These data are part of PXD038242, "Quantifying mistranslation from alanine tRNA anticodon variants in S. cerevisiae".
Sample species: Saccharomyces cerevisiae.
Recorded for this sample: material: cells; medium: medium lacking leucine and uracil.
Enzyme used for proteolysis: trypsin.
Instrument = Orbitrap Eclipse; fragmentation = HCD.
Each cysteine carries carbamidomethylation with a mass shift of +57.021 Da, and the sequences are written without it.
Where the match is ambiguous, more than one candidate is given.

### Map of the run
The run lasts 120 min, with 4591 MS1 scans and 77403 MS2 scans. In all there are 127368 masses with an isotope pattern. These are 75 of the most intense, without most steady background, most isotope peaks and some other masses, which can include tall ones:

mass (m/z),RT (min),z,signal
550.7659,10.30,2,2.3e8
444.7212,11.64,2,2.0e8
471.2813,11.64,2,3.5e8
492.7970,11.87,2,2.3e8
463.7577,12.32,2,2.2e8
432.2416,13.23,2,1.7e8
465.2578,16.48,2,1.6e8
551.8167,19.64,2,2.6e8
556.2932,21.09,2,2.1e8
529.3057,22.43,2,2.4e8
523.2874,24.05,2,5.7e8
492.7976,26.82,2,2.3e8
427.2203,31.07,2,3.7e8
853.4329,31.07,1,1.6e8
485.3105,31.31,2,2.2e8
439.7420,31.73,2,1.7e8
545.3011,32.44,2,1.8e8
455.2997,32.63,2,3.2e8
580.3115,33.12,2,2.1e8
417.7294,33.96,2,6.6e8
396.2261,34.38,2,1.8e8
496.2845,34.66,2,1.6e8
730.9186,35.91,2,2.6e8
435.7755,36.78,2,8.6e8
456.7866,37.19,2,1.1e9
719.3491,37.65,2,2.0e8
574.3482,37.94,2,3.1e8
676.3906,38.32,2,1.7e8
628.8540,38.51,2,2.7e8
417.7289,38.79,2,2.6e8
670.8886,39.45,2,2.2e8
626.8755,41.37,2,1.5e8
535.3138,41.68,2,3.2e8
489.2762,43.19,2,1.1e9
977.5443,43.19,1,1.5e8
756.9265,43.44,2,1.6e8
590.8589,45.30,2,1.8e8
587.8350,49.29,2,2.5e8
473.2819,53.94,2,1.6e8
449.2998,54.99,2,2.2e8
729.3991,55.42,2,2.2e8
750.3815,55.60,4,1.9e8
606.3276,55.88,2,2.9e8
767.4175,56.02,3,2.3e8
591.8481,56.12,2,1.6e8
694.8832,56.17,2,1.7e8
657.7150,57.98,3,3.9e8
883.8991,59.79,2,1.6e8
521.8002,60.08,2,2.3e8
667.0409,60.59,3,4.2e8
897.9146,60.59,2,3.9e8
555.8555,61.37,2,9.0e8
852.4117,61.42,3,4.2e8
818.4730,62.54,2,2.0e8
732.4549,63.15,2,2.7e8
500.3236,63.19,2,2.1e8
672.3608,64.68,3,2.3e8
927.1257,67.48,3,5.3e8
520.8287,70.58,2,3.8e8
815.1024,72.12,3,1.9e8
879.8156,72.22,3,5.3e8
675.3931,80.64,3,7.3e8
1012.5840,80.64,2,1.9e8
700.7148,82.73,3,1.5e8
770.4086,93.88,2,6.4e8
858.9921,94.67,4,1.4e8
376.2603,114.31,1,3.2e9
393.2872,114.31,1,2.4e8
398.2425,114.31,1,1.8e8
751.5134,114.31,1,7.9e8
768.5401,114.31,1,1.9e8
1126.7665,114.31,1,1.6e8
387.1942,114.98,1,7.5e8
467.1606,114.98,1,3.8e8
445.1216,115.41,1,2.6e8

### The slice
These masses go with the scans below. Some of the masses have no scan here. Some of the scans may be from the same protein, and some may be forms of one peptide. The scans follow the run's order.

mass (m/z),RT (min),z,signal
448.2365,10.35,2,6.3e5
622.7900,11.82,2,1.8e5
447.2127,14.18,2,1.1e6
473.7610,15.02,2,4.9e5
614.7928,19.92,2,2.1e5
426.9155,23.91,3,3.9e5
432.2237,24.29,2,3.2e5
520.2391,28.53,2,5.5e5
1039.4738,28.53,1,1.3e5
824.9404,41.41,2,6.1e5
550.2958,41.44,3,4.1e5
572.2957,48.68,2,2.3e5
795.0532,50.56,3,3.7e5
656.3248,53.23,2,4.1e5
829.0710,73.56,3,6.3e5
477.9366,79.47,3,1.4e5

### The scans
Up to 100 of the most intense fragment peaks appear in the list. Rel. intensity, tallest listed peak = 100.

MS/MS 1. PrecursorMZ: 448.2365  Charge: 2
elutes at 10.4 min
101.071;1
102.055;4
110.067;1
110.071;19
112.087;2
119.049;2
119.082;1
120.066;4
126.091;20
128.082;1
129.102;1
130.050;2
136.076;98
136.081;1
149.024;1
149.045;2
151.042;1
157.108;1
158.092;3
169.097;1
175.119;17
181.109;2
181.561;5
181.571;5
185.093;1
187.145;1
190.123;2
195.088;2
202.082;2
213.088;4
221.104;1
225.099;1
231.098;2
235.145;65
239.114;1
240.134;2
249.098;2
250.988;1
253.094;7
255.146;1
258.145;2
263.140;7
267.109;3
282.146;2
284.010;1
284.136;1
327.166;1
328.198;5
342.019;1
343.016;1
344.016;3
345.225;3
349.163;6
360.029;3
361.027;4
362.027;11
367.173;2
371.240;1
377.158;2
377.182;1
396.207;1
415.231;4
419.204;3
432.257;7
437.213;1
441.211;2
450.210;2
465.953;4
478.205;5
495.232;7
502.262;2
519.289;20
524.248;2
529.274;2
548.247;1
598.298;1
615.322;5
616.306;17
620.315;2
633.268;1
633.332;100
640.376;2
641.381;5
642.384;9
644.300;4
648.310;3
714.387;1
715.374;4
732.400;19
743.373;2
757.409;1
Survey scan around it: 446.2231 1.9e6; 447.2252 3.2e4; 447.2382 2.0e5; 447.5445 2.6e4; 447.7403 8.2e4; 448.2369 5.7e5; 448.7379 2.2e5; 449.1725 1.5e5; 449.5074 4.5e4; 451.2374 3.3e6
Labelled peaks: y1 +R (175.12); y2 +K[Acetyl] (345.23); y3 +S (432.26); y4 +S (519.29); y5 +N (633.33); y6 +V (732.40); b2 +YV (263.14); b3 +N (377.18); y1-H2O (157.11); y1-NH3 (158.09); y2-NH3 (328.20); y3-NH3 (415.23); y4-NH3 (502.26); y5-H2O (615.32); y5-NH3 (616.31); y6-H2O (714.39); y6-NH3 (715.37); a2 (235.15); internal-NS (202.08); internal-SK[Acetyl]-H2O (240.13); internal-SK[Acetyl] (258.15); imm R-NH3 (112.09); imm K(ac)-NH3 (126.09); imm Y (136.08)
Possible peptides:
#1 YVNSSK[Acetyl]R, 0.99
From: 20S-pre-rRNA D-site endonuclease NOB1 (NOB1, Q08444)

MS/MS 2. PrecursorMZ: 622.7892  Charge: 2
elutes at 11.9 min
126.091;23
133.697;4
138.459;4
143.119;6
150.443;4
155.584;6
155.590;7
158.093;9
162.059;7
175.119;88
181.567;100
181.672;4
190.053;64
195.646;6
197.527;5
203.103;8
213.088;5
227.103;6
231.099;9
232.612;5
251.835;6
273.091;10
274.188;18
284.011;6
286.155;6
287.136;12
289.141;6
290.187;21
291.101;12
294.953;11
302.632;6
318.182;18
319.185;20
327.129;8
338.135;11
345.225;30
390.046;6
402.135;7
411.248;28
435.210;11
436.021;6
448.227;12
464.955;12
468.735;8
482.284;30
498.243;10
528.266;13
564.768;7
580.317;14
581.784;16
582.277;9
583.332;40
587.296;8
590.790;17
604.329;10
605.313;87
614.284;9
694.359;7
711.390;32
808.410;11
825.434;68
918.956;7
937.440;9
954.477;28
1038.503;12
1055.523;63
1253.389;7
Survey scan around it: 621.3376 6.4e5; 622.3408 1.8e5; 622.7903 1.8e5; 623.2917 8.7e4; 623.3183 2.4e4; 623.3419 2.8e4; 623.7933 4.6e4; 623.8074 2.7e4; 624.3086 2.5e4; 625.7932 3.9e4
Labelled peaks: y1 +R (175.12); y2 +V (274.19); y3 +H (411.25); y4 +A (482.28); y5 +T (583.33); y6 +Q (711.39); y7 +N (825.43); y8 +E (954.48); y9 +T (1055.52); y9++ (528.27); b1 +[Acetyl]-M[Oxidation] (190.05); b2 +T (291.10); y1-NH3 (158.09); y6-NH3 (694.36); y7-NH3 (808.41); y8-H2O++ (468.74); y9-NH3 (1038.50); b2-CH4SO (227.10); b2-H2O (273.09); b3-H2O (402.14); a1 (162.06); p-CH4SO++ (590.79); internal-TE-CO (203.10); internal-TE-H2O (213.09); internal-TE (231.10)
Possible peptides:
#1 [Acetyl]-M[Oxidation]TENQTAHVR, 0.99
From: 20S-pre-rRNA D-site endonuclease NOB1 (NOB1, Q08444)

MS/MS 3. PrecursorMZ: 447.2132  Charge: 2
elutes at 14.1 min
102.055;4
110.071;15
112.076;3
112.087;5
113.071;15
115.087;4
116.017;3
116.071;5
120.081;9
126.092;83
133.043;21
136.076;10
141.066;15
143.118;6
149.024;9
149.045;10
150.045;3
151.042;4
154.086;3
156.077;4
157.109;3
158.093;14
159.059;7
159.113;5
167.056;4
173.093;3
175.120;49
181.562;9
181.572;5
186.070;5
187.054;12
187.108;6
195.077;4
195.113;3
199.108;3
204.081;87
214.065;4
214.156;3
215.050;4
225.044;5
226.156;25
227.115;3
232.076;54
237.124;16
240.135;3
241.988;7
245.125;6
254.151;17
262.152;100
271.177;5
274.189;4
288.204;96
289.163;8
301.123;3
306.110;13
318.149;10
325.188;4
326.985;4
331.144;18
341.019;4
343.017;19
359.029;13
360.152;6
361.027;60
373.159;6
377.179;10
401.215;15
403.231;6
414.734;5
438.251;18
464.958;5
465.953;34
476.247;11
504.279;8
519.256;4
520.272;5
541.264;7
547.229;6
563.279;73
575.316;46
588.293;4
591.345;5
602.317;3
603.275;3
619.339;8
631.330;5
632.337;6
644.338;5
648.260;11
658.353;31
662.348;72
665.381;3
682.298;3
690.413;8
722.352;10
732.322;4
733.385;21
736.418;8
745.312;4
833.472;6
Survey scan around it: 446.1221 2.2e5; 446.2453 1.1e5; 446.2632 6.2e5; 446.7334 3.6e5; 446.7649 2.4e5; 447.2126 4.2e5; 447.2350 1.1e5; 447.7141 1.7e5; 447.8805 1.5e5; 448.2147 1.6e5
Labelled peaks: y1 +R (175.12); y2 +S (262.15); y3 +D (377.18); y4 +V (476.25); y5 +S (563.28); y6 +V (662.35); y7 +A (733.39); b2 +CA (232.08); b3 +V (331.14); y1-H2O (157.11); y1-NH3 (158.09); y2-NH3 (245.13); y3-NH3 (360.15); y6-H2O (644.34); b2-H2O (214.07); a1 (133.04); a2 (204.08); imm R-NH3 (112.09)
Possible peptides:
#1 CAVSVDSR, 0.99
From: 20S-pre-rRNA D-site endonuclease NOB1 (NOB1, Q08444)

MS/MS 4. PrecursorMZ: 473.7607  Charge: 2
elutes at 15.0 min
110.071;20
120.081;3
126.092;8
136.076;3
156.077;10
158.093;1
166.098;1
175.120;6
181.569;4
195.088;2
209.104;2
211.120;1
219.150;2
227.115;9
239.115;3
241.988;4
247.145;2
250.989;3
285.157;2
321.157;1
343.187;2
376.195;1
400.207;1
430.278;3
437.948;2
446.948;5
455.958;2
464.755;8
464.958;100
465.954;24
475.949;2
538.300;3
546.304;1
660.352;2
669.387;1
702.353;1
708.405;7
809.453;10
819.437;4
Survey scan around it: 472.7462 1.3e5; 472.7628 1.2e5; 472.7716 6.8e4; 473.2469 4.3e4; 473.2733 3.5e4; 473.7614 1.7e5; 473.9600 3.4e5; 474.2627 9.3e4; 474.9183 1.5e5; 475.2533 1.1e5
Labelled peaks: y1 +R (175.12); y4 +SLY (538.30); y5 +K[Acetyl] (708.41); y6 +T (809.45); b2 +HT (239.12); y1-NH3 (158.09); y2-NH3 (321.16); a2 (211.12); p-H2O++ (464.76); imm H (110.07); imm K(ac)-NH3 (126.09); imm Y (136.08)
Possible peptides:
#1 HTK[Acetyl]SLYR, 0.99
From: Uncharacterized protein YGR017W (YGR017W, P53210)

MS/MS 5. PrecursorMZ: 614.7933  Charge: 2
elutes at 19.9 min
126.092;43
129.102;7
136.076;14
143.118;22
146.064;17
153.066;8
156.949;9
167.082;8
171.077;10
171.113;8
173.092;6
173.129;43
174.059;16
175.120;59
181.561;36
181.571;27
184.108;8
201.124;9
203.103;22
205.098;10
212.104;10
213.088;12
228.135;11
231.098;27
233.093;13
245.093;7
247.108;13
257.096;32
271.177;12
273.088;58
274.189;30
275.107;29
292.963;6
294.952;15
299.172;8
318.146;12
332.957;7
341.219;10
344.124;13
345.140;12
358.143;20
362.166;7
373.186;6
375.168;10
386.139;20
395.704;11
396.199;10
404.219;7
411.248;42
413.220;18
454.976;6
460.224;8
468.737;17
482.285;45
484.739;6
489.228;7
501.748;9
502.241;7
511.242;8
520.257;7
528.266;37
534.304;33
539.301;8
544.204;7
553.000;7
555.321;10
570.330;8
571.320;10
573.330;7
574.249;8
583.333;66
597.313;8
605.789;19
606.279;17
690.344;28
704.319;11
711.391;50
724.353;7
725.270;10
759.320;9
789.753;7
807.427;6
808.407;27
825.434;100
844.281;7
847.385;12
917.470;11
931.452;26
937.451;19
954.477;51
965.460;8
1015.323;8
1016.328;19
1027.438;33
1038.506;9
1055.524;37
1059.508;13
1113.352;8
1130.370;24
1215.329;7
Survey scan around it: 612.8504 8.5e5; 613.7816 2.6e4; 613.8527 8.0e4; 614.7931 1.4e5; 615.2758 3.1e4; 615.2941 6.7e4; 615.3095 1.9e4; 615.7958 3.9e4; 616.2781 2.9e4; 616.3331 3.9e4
Compared with scan 2, the neutral mass is about 15.99 Da lighter. The peaks in common include that scan's y3, y4, y5, y6, y7, y8, y9 and y9++. Moved by the same mass: scan 2's b1 to 174.06, b2 to 275.11.
Labelled peaks: y1 +R (175.12); y2 +V (274.19); y3 +H (411.25); y4 +A (482.29); y5 +T (583.33); y6 +Q (711.39); y7 +N (825.43); y7++ (413.22); y8 +E (954.48); y9 +T (1055.52); y9++ (528.27); b1 +[Acetyl]-M (174.06); b2 +T (275.11); y7-H2O (807.43); y7-NH3 (808.41); y7-H2O++ (404.22); y8-NH3 (937.45); y8-H2O++ (468.74); y9-NH3 (1038.51); b2-H2O (257.10); b3-H2O (386.14); a1 (146.06); a2 (247.11); p-H2O++ (605.79); p-NH3++ (606.28); internal-TA (173.09); internal-TE-CO (203.10); internal-TE-H2O (213.09); internal-TE (231.10); internal-TEN (345.14)
Possible peptides:
#1 [Acetyl]-MTENQTAHVR, 0.99
From: 20S-pre-rRNA D-site endonuclease NOB1 (NOB1, Q08444)

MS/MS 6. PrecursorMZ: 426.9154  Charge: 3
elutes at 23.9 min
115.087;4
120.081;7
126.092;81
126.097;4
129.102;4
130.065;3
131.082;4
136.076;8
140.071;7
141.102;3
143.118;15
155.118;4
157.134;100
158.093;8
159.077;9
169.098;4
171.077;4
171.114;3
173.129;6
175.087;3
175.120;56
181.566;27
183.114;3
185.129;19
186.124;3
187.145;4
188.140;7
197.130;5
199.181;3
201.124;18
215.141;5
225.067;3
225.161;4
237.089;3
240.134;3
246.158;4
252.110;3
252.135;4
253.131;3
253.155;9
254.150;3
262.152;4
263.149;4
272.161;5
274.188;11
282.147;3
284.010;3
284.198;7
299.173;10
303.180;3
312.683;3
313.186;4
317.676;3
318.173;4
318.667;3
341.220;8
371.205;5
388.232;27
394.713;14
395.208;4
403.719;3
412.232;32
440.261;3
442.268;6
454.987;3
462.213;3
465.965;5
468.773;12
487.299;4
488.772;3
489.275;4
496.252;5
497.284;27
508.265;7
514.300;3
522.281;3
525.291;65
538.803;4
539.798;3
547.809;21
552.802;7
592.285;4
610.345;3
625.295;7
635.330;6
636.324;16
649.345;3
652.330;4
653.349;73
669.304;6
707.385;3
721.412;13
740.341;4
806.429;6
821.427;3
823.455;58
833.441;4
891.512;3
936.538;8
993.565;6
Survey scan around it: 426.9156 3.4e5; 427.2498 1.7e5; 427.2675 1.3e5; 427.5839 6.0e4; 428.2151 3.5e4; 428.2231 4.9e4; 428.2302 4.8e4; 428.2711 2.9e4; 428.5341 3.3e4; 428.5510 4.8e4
Labelled peaks: y1 +R (175.12); y2 +V (274.19); y3 +N (388.23); y4 +H (525.29); y4++ (263.15); y5 +Q (653.35); y6 +K[Acetyl] (823.46); y6++ (412.23); y7 +L (936.54); y7++ (468.77); y8 +G (993.57); y8++ (497.28); y9++ +T (547.81); b2 +AI (185.13); b8 (891.51); y1-NH3 (158.09); y3-NH3 (371.21); y4-NH3 (508.27); y5-NH3 (636.32); y5-NH3++ (318.67); y6-NH3 (806.43); y6-NH3++ (403.72); y8-NH3++ (488.77); y9-H2O++ (538.80); a2 (157.13); internal-TG-CO (131.08); internal-TG (159.08); internal-GL (171.11); internal-IT-CO (187.15); internal-IT-H2O (197.13); internal-IT (215.14); internal-HN (252.11); internal-ITG-H2O (254.15); internal-ITG (272.16); internal-LK[Acetyl] (284.20); internal-K[Acetyl]Q (299.17); internal-GLK[Acetyl] (341.22); internal-TGLK[Acetyl] (442.27); imm K(ac)-NH3 (126.09); imm K(ac) (143.12)
Possible peptides:
#1 AITGLK[Acetyl]QHNVR, 0.99
From: 20S-pre-rRNA D-site endonuclease NOB1 (NOB1, Q08444)

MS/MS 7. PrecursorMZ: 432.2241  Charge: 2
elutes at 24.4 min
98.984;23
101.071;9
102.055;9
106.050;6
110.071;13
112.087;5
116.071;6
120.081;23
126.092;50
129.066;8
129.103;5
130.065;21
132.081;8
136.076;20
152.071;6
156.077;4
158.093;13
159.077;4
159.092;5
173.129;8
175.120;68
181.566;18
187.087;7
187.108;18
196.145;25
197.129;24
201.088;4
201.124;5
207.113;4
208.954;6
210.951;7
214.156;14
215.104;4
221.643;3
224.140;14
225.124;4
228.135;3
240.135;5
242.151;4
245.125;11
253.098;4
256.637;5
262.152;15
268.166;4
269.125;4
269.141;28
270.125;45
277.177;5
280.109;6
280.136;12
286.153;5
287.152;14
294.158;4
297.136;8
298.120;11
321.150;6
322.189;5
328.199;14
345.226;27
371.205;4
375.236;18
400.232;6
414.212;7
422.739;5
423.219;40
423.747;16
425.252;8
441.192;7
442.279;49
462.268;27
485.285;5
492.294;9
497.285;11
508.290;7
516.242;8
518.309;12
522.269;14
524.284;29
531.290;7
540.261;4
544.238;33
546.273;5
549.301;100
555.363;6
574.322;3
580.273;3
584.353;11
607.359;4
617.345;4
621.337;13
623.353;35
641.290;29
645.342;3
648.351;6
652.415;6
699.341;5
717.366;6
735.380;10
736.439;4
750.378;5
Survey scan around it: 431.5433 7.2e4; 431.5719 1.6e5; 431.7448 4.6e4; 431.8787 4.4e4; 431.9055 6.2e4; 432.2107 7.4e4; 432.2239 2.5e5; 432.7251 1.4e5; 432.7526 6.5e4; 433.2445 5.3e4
Labelled peaks: y1 +R (175.12); y2 +S (262.15); y3 +L (375.24); y4 +S (462.27); y5 +S (549.30); y6 +W (735.38); y1-NH3 (158.09); y2-NH3 (245.13); y5-H2O (531.29); y6-H2O (717.37); b2-H2O (297.14); b2-NH3 (298.12); a1 (101.07); a2 (287.15); p-H2O++ (423.22); imm R-NH3 (112.09); imm W (159.09)
Possible peptides:
#1 QWSSLSR, 0.98
From: Uncharacterized protein YGR017W (YGR017W, P53210)

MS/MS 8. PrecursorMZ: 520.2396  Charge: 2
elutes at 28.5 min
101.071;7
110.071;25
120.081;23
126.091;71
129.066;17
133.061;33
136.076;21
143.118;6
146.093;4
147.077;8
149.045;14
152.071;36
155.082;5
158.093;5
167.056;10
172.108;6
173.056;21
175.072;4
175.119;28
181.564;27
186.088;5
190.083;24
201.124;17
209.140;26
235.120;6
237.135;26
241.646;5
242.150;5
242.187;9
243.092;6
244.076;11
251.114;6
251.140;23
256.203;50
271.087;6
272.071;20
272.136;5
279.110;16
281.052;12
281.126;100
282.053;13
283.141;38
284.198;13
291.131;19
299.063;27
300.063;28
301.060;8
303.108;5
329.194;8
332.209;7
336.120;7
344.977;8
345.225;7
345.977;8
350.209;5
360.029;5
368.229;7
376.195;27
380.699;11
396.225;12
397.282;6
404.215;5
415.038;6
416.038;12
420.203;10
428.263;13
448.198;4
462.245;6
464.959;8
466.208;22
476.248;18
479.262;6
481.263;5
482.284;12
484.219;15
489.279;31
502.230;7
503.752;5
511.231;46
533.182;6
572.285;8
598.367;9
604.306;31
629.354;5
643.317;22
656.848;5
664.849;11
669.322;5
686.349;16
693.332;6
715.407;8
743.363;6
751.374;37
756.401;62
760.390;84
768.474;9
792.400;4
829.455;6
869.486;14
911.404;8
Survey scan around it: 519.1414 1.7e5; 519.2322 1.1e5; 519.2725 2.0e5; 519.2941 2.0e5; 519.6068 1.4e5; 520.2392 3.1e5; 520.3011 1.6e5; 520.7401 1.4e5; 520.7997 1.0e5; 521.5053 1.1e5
Labelled peaks: y1 +R (175.12); y3 +SN (376.20); y4 +L (489.28); y5 +D (604.31); y6 +F (751.37); y7 +C (911.40); y1-NH3 (158.09); y2-NH3 (272.14); b2-H2O (271.09); b2-NH3 (272.07); b4-H2O (533.18); a1 (101.07); p-H2O++ (511.23); imm F (120.08)
Possible peptides:
#1 QCFDLSNR, 0.99
From: Pre-mRNA-splicing factor SAD1 (SAD1, P43589)

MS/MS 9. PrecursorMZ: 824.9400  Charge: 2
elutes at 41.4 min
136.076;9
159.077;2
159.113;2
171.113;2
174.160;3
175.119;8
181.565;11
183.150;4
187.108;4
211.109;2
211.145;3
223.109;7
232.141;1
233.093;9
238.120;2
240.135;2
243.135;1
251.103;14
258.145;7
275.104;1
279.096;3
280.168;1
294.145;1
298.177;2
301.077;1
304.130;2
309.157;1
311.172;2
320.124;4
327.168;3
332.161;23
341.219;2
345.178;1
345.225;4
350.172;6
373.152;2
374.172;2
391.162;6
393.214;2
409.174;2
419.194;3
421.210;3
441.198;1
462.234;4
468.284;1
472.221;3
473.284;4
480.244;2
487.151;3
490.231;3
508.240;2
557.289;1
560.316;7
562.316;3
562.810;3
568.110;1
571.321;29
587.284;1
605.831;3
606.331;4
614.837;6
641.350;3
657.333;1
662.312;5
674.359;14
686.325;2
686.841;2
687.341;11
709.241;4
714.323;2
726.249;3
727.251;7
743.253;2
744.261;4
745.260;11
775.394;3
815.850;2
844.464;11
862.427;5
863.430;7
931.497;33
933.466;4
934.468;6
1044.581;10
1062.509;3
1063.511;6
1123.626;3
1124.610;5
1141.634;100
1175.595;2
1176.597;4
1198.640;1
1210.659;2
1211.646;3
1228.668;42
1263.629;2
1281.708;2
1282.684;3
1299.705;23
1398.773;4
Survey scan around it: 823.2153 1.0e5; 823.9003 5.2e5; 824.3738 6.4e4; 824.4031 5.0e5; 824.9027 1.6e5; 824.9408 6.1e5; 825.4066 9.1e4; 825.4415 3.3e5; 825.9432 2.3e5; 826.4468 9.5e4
Labelled peaks: y1 +R (175.12); y2 +K[Acetyl] (345.23); y3 +Q (473.28); y4 +S (560.32); y5 +N (674.36); y6 +K[Acetyl] (844.46); y7 +S (931.50); y8 +L (1044.58); y9 +P (1141.63); y9++ (571.32); y10 +S (1228.67); y10++ (614.84); y11 +A (1299.71); y12 +V (1398.77); b2 +YS (251.10); b3 +V (350.17); b4 +A (421.21); b5 +S (508.24); b11 (1176.60); y5-NH3 (657.33); y9-H2O (1123.63); y9-NH3 (1124.61); y9-H2O++ (562.32); y9-NH3++ (562.81); y10-H2O (1210.66); y10-NH3 (1211.65); y10-H2O++ (605.83); y11-NH3 (1282.68); y11-H2O++ (641.35); b2-H2O (233.09); b3-H2O (332.16); b5-H2O (490.23); b6-H2O (587.28); a2 (223.11); a4 (393.21); a5 (480.24); internal-AS (159.08); internal-SV-CO (159.11); internal-VA (171.11); internal-PL-CO (183.15); internal-SV (187.11); internal-PL (211.15); internal-SK[Acetyl]-H2O (240.14); internal-SK[Acetyl] (258.15); internal-SPL-H2O (280.17); internal-SPL (298.18); internal-SVAS (345.18); internal-PLSK[Acetyl] (468.28); imm Y (136.08); y10-H2O++ M+1 (606.33)
Possible peptides:
#1 YSVASPLSK[Acetyl]NSQK[Acetyl]R, 0.90
From: 20S-pre-rRNA D-site endonuclease NOB1 (NOB1, Q08444)

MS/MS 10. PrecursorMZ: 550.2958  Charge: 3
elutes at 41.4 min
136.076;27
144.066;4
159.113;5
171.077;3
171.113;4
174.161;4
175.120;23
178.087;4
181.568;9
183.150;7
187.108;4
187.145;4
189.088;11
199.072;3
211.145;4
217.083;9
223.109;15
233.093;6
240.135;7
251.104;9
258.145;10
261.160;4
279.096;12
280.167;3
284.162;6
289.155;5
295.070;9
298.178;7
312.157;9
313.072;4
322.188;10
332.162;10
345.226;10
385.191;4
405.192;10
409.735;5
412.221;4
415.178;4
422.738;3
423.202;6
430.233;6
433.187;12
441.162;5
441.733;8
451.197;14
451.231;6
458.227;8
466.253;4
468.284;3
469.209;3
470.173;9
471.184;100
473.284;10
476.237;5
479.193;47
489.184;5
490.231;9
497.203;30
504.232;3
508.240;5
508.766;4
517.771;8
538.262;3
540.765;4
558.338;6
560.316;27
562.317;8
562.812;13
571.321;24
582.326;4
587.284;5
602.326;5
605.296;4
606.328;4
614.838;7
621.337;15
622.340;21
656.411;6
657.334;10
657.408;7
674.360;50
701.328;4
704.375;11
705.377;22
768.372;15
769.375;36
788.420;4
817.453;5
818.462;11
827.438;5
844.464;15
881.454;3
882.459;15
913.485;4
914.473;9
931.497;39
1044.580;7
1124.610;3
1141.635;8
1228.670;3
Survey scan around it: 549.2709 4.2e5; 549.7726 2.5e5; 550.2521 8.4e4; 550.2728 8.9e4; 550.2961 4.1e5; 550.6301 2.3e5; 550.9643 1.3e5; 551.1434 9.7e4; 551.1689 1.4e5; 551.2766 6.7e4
The same neutral mass as scan 9, in a different charge state and at about the same time. The peaks in common include scan 9's y5, y6, y7, y8, y9, y9++, y10 and y10++.
Labelled peaks: y1 +R (175.12); y2 +K[Acetyl] (345.23); y3 +Q (473.28); y4 +S (560.32); y5 +N (674.36); y6 +K[Acetyl] (844.46); y6++ (422.74); y7 +S (931.50); y7++ (466.25); y8 +L (1044.58); y9 +P (1141.64); y9++ (571.32); y10 +S (1228.67); y10++ (614.84); b2 +YS (251.10); b5 +VAS (508.24); b6 +P (605.30); y5-NH3 (657.33); y6-NH3 (827.44); y7-H2O (913.49); y7-NH3 (914.47); y9-NH3 (1124.61); y9-H2O++ (562.32); y9-NH3++ (562.81); y10-NH3++ (606.33); b2-H2O (233.09); b3-H2O (332.16); b5-H2O (490.23); b6-H2O (587.28); a2 (223.11); internal-SVA-H2O (240.14); internal-SVA (258.15); internal-SPL-H2O (280.17); internal-SPL (298.18); internal-PLSK[Acetyl] (468.28); internal-PLSK[Acetyl]N (582.33); imm Y (136.08)
Possible peptides:
#1 YSVASPLSK[Acetyl]NSQK[Acetyl]R, 0.90
From: 20S-pre-rRNA D-site endonuclease NOB1 (NOB1, Q08444)

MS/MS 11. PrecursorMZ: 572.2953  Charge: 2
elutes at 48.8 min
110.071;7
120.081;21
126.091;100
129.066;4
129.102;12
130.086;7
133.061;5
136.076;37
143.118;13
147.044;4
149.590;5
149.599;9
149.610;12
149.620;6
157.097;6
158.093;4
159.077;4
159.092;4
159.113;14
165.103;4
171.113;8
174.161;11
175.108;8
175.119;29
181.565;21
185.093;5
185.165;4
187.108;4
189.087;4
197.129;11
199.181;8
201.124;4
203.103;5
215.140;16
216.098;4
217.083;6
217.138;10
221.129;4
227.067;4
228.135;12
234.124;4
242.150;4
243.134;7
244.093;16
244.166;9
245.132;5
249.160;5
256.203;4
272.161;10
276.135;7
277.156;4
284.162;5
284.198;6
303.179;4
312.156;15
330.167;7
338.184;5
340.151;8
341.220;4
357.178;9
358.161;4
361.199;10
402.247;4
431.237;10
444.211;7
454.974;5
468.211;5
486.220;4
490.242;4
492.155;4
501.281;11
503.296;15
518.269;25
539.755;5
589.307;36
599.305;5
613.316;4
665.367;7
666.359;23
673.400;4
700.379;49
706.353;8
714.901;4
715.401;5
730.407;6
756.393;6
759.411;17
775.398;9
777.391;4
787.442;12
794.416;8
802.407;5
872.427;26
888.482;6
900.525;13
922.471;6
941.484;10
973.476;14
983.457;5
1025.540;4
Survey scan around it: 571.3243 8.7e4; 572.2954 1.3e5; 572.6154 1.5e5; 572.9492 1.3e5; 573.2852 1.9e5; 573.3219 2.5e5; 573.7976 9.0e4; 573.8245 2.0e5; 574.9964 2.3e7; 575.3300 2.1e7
Labelled peaks: y1 +R (175.12); y2 +W (361.20); y3 +E (490.24); y5 +PL (700.38); y7 +GD (872.43); y8 +T (973.48); b2 +K[Acetyl]T (272.16); b4 +GD (444.21); y1-NH3 (158.09); b3-NH3 (312.16); a1 (143.12); a2 (244.17); imm K(ac)-NH3 (126.09); imm W (159.09)
Possible peptides:
#1 K[Acetyl]TGDPLEWR, 0.98
From: Serine/threonine-protein kinase CHK1 (CHK1, P38147)

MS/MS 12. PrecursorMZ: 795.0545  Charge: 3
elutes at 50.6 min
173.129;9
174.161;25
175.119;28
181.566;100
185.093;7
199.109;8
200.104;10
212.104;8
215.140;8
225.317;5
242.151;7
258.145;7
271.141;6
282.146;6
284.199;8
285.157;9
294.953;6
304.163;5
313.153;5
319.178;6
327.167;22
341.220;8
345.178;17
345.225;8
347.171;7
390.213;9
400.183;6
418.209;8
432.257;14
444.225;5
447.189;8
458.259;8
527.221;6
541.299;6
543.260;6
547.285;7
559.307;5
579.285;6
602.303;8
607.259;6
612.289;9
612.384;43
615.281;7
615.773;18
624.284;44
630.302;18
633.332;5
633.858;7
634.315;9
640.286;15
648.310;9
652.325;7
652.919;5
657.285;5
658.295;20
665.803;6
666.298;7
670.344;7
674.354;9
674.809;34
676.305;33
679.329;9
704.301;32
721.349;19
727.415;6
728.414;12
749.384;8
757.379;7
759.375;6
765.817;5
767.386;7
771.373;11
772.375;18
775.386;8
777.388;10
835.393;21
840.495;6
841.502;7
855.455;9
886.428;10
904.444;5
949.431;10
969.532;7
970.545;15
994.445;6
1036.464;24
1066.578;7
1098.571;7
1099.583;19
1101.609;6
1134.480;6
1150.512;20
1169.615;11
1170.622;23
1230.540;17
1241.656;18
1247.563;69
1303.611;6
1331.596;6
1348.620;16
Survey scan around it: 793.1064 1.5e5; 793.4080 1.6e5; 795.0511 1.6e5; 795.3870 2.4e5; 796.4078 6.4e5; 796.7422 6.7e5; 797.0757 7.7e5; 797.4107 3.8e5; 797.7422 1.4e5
Labelled peaks: y1 +R (175.12); y2 +K[Acetyl] (345.23); y3 +S (432.26); y4 +D (547.29); y5 +S (634.32); y6 +S (721.35); y7 +N (835.39); y8 +N (949.43); y9 +S (1036.46); y10 +N (1150.51); y11 +P (1247.56); y11++ (624.28); y12 +T (1348.62); y12++ (674.81); b3 +SSK[Acetyl] (345.18); b4 +I (458.26); b5 +T (559.31); b7 +ES (775.39); y11-NH3 (1230.54); y11-H2O++ (615.28); y11-NH3++ (615.77); y12-NH3 (1331.60); y12-H2O++ (665.80); y12-NH3++ (666.30); b3-H2O (327.17); b5-H2O (541.30); b6-H2O (670.34); b7-H2O (757.38); b8-H2O (904.44); internal-TPN (313.15); internal-TPNS (400.18); internal-PNSNN (527.22)
Possible peptides:
#1 SSK[Acetyl]ITESFITPNSNNSSDSK[Acetyl]R, 0.90
From: Uncharacterized protein YGR017W (YGR017W, P53210)

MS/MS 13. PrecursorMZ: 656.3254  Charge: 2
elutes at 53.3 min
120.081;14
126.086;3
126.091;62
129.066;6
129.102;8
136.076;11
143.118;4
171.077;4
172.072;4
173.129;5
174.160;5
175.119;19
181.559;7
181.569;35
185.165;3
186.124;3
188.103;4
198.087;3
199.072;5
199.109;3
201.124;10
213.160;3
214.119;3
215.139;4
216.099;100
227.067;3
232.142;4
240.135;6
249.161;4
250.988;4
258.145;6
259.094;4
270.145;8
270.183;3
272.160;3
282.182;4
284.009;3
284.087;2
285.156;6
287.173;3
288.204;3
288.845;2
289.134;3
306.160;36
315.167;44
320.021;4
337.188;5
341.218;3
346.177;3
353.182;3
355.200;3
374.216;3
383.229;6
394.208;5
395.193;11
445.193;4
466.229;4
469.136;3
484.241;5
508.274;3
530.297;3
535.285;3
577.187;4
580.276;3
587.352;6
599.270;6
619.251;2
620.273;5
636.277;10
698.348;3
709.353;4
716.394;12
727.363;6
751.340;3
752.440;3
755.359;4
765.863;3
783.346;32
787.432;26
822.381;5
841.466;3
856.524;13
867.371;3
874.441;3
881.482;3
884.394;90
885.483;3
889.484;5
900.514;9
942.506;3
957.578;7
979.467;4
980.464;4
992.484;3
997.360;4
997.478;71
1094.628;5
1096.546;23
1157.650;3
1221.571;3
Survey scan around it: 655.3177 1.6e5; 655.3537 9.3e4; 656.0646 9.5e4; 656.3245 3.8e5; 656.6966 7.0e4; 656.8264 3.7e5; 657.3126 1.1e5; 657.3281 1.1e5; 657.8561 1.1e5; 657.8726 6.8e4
Labelled peaks: y1 +R (175.12); y2 +M (306.16); y5 +NTD (636.28); y6 +F (783.35); y7 +T (884.39); y8 +L (997.48); y9 +V (1096.55); b2 +TN (216.10); b3 +V (315.17); y2-NH3 (289.13); y5-NH3 (619.25); y7-NH3 (867.37); y8-H2O (979.47); b2-H2O (198.09); b2-NH3 (199.07); a2 (188.10); a3 (287.17); internal-VL-CO (185.17); internal-NV-CO (186.12); internal-VL (213.16); internal-NV (214.12); internal-LT (215.14); imm F (120.08); y8-H2O M+1 (980.46)
Possible peptides:
#1 TNVLTFNTDMR, 0.99
From: Uncharacterized protein YGR017W (YGR017W, P53210)

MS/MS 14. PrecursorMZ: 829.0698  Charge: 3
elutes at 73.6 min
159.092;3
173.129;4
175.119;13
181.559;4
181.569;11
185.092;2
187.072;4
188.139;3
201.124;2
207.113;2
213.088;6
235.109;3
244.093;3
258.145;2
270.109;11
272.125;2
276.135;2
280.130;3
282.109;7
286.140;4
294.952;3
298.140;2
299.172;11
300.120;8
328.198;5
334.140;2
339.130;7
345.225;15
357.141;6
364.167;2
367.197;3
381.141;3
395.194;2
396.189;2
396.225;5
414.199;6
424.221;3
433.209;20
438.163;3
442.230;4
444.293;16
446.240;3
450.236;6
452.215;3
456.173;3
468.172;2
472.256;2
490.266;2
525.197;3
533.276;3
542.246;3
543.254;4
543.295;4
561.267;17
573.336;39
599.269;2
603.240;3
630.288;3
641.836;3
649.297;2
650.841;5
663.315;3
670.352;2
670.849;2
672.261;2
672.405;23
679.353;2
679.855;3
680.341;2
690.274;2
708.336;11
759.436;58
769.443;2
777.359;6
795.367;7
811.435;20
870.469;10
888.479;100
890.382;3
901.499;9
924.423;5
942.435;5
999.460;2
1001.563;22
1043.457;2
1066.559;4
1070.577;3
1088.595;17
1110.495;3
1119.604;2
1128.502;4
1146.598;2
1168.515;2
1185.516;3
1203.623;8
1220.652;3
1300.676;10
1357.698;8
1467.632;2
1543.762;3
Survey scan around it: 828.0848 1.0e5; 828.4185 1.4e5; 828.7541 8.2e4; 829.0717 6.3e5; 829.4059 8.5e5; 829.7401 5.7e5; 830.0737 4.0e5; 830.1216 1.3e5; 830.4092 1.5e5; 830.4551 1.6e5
Labelled peaks: -
Possible peptides: none found

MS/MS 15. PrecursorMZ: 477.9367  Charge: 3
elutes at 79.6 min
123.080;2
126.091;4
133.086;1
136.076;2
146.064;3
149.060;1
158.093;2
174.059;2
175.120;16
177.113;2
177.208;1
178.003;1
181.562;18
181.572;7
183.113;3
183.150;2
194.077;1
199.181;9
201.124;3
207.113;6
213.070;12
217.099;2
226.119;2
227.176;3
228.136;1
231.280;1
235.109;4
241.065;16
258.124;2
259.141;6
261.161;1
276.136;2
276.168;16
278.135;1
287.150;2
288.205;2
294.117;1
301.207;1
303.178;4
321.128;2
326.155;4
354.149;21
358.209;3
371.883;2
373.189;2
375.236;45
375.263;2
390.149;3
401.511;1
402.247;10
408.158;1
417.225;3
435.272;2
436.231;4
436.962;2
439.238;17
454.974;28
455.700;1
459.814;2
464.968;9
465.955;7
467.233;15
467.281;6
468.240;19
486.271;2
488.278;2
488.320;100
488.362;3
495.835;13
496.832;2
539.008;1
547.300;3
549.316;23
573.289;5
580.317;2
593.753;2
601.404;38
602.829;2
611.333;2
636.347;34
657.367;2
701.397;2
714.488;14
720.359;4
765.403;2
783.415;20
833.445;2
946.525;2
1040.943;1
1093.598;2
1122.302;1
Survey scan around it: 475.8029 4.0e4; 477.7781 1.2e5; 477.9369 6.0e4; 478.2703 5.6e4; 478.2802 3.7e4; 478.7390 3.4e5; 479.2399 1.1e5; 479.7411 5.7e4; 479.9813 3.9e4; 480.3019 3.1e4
Labelled peaks: y1 +R (175.12); y3 +FN (436.23); y4 +H (573.29); y4++ (287.15); y5 +F (720.36); y6 +I (833.45); y6++ (417.23); y7 +L (946.53); y8 +F (1093.60); y8++ (547.30); y9++ +Q (611.33); b4 (486.27); y1-NH3 (158.09); a2 (183.15)
Possible peptides:
#1 LPQFLIFHFNR, 0.90
From: Pre-mRNA-splicing factor SAD1 (SAD1, P43589)

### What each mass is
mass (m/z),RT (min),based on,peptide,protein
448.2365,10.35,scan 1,YVNSSK[Acetyl]R,NOB1
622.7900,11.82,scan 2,[Acetyl]-M[Oxidation]TENQTAHVR,NOB1
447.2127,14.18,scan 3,CAVSVDSR,NOB1
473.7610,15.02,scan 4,HTK[Acetyl]SLYR,YGR017W
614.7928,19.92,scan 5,[Acetyl]-MTENQTAHVR,NOB1
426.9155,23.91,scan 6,AITGLK[Acetyl]QHNVR,NOB1
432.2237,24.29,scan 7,QWSSLSR,YGR017W
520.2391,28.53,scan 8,QCFDLSNR,SAD1
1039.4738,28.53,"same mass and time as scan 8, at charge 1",QCFDLSNR,SAD1
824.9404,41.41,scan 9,YSVASPLSK[Acetyl]NSQK[Acetyl]R,NOB1
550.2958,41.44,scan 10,YSVASPLSK[Acetyl]NSQK[Acetyl]R,NOB1
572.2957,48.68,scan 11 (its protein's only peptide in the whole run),K[Acetyl]TGDPLEWR,CHK1 (rests on one peptide)
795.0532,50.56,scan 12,SSK[Acetyl]ITESFITPNSNNSSDSK[Acetyl]R,YGR017W
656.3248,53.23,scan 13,TNVLTFNTDMR,YGR017W
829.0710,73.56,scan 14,unknown,-
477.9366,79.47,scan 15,LPQFLIFHFNR,SAD1

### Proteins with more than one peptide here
- Scans 1, 2, 3, 5, 6, 9 and 10: 5 peptides of 20S-pre-rRNA D-site endonuclease NOB1 (NOB1, Q08444). These scans cover residues 1-10, 335-342, 363-376, 435-445 and 451-457 of its 459 residues.
- Scans 4, 7, 12 and 13: 4 peptides of Uncharacterized protein YGR017W (YGR017W, P53210). These scans cover residues 55-86 and 205-218 of its 297 residues.
- Scans 8 and 15: 2 peptides of Pre-mRNA-splicing factor SAD1 (SAD1, P43589). These scans cover residues 136-143 and 337-347 of its 448 residues.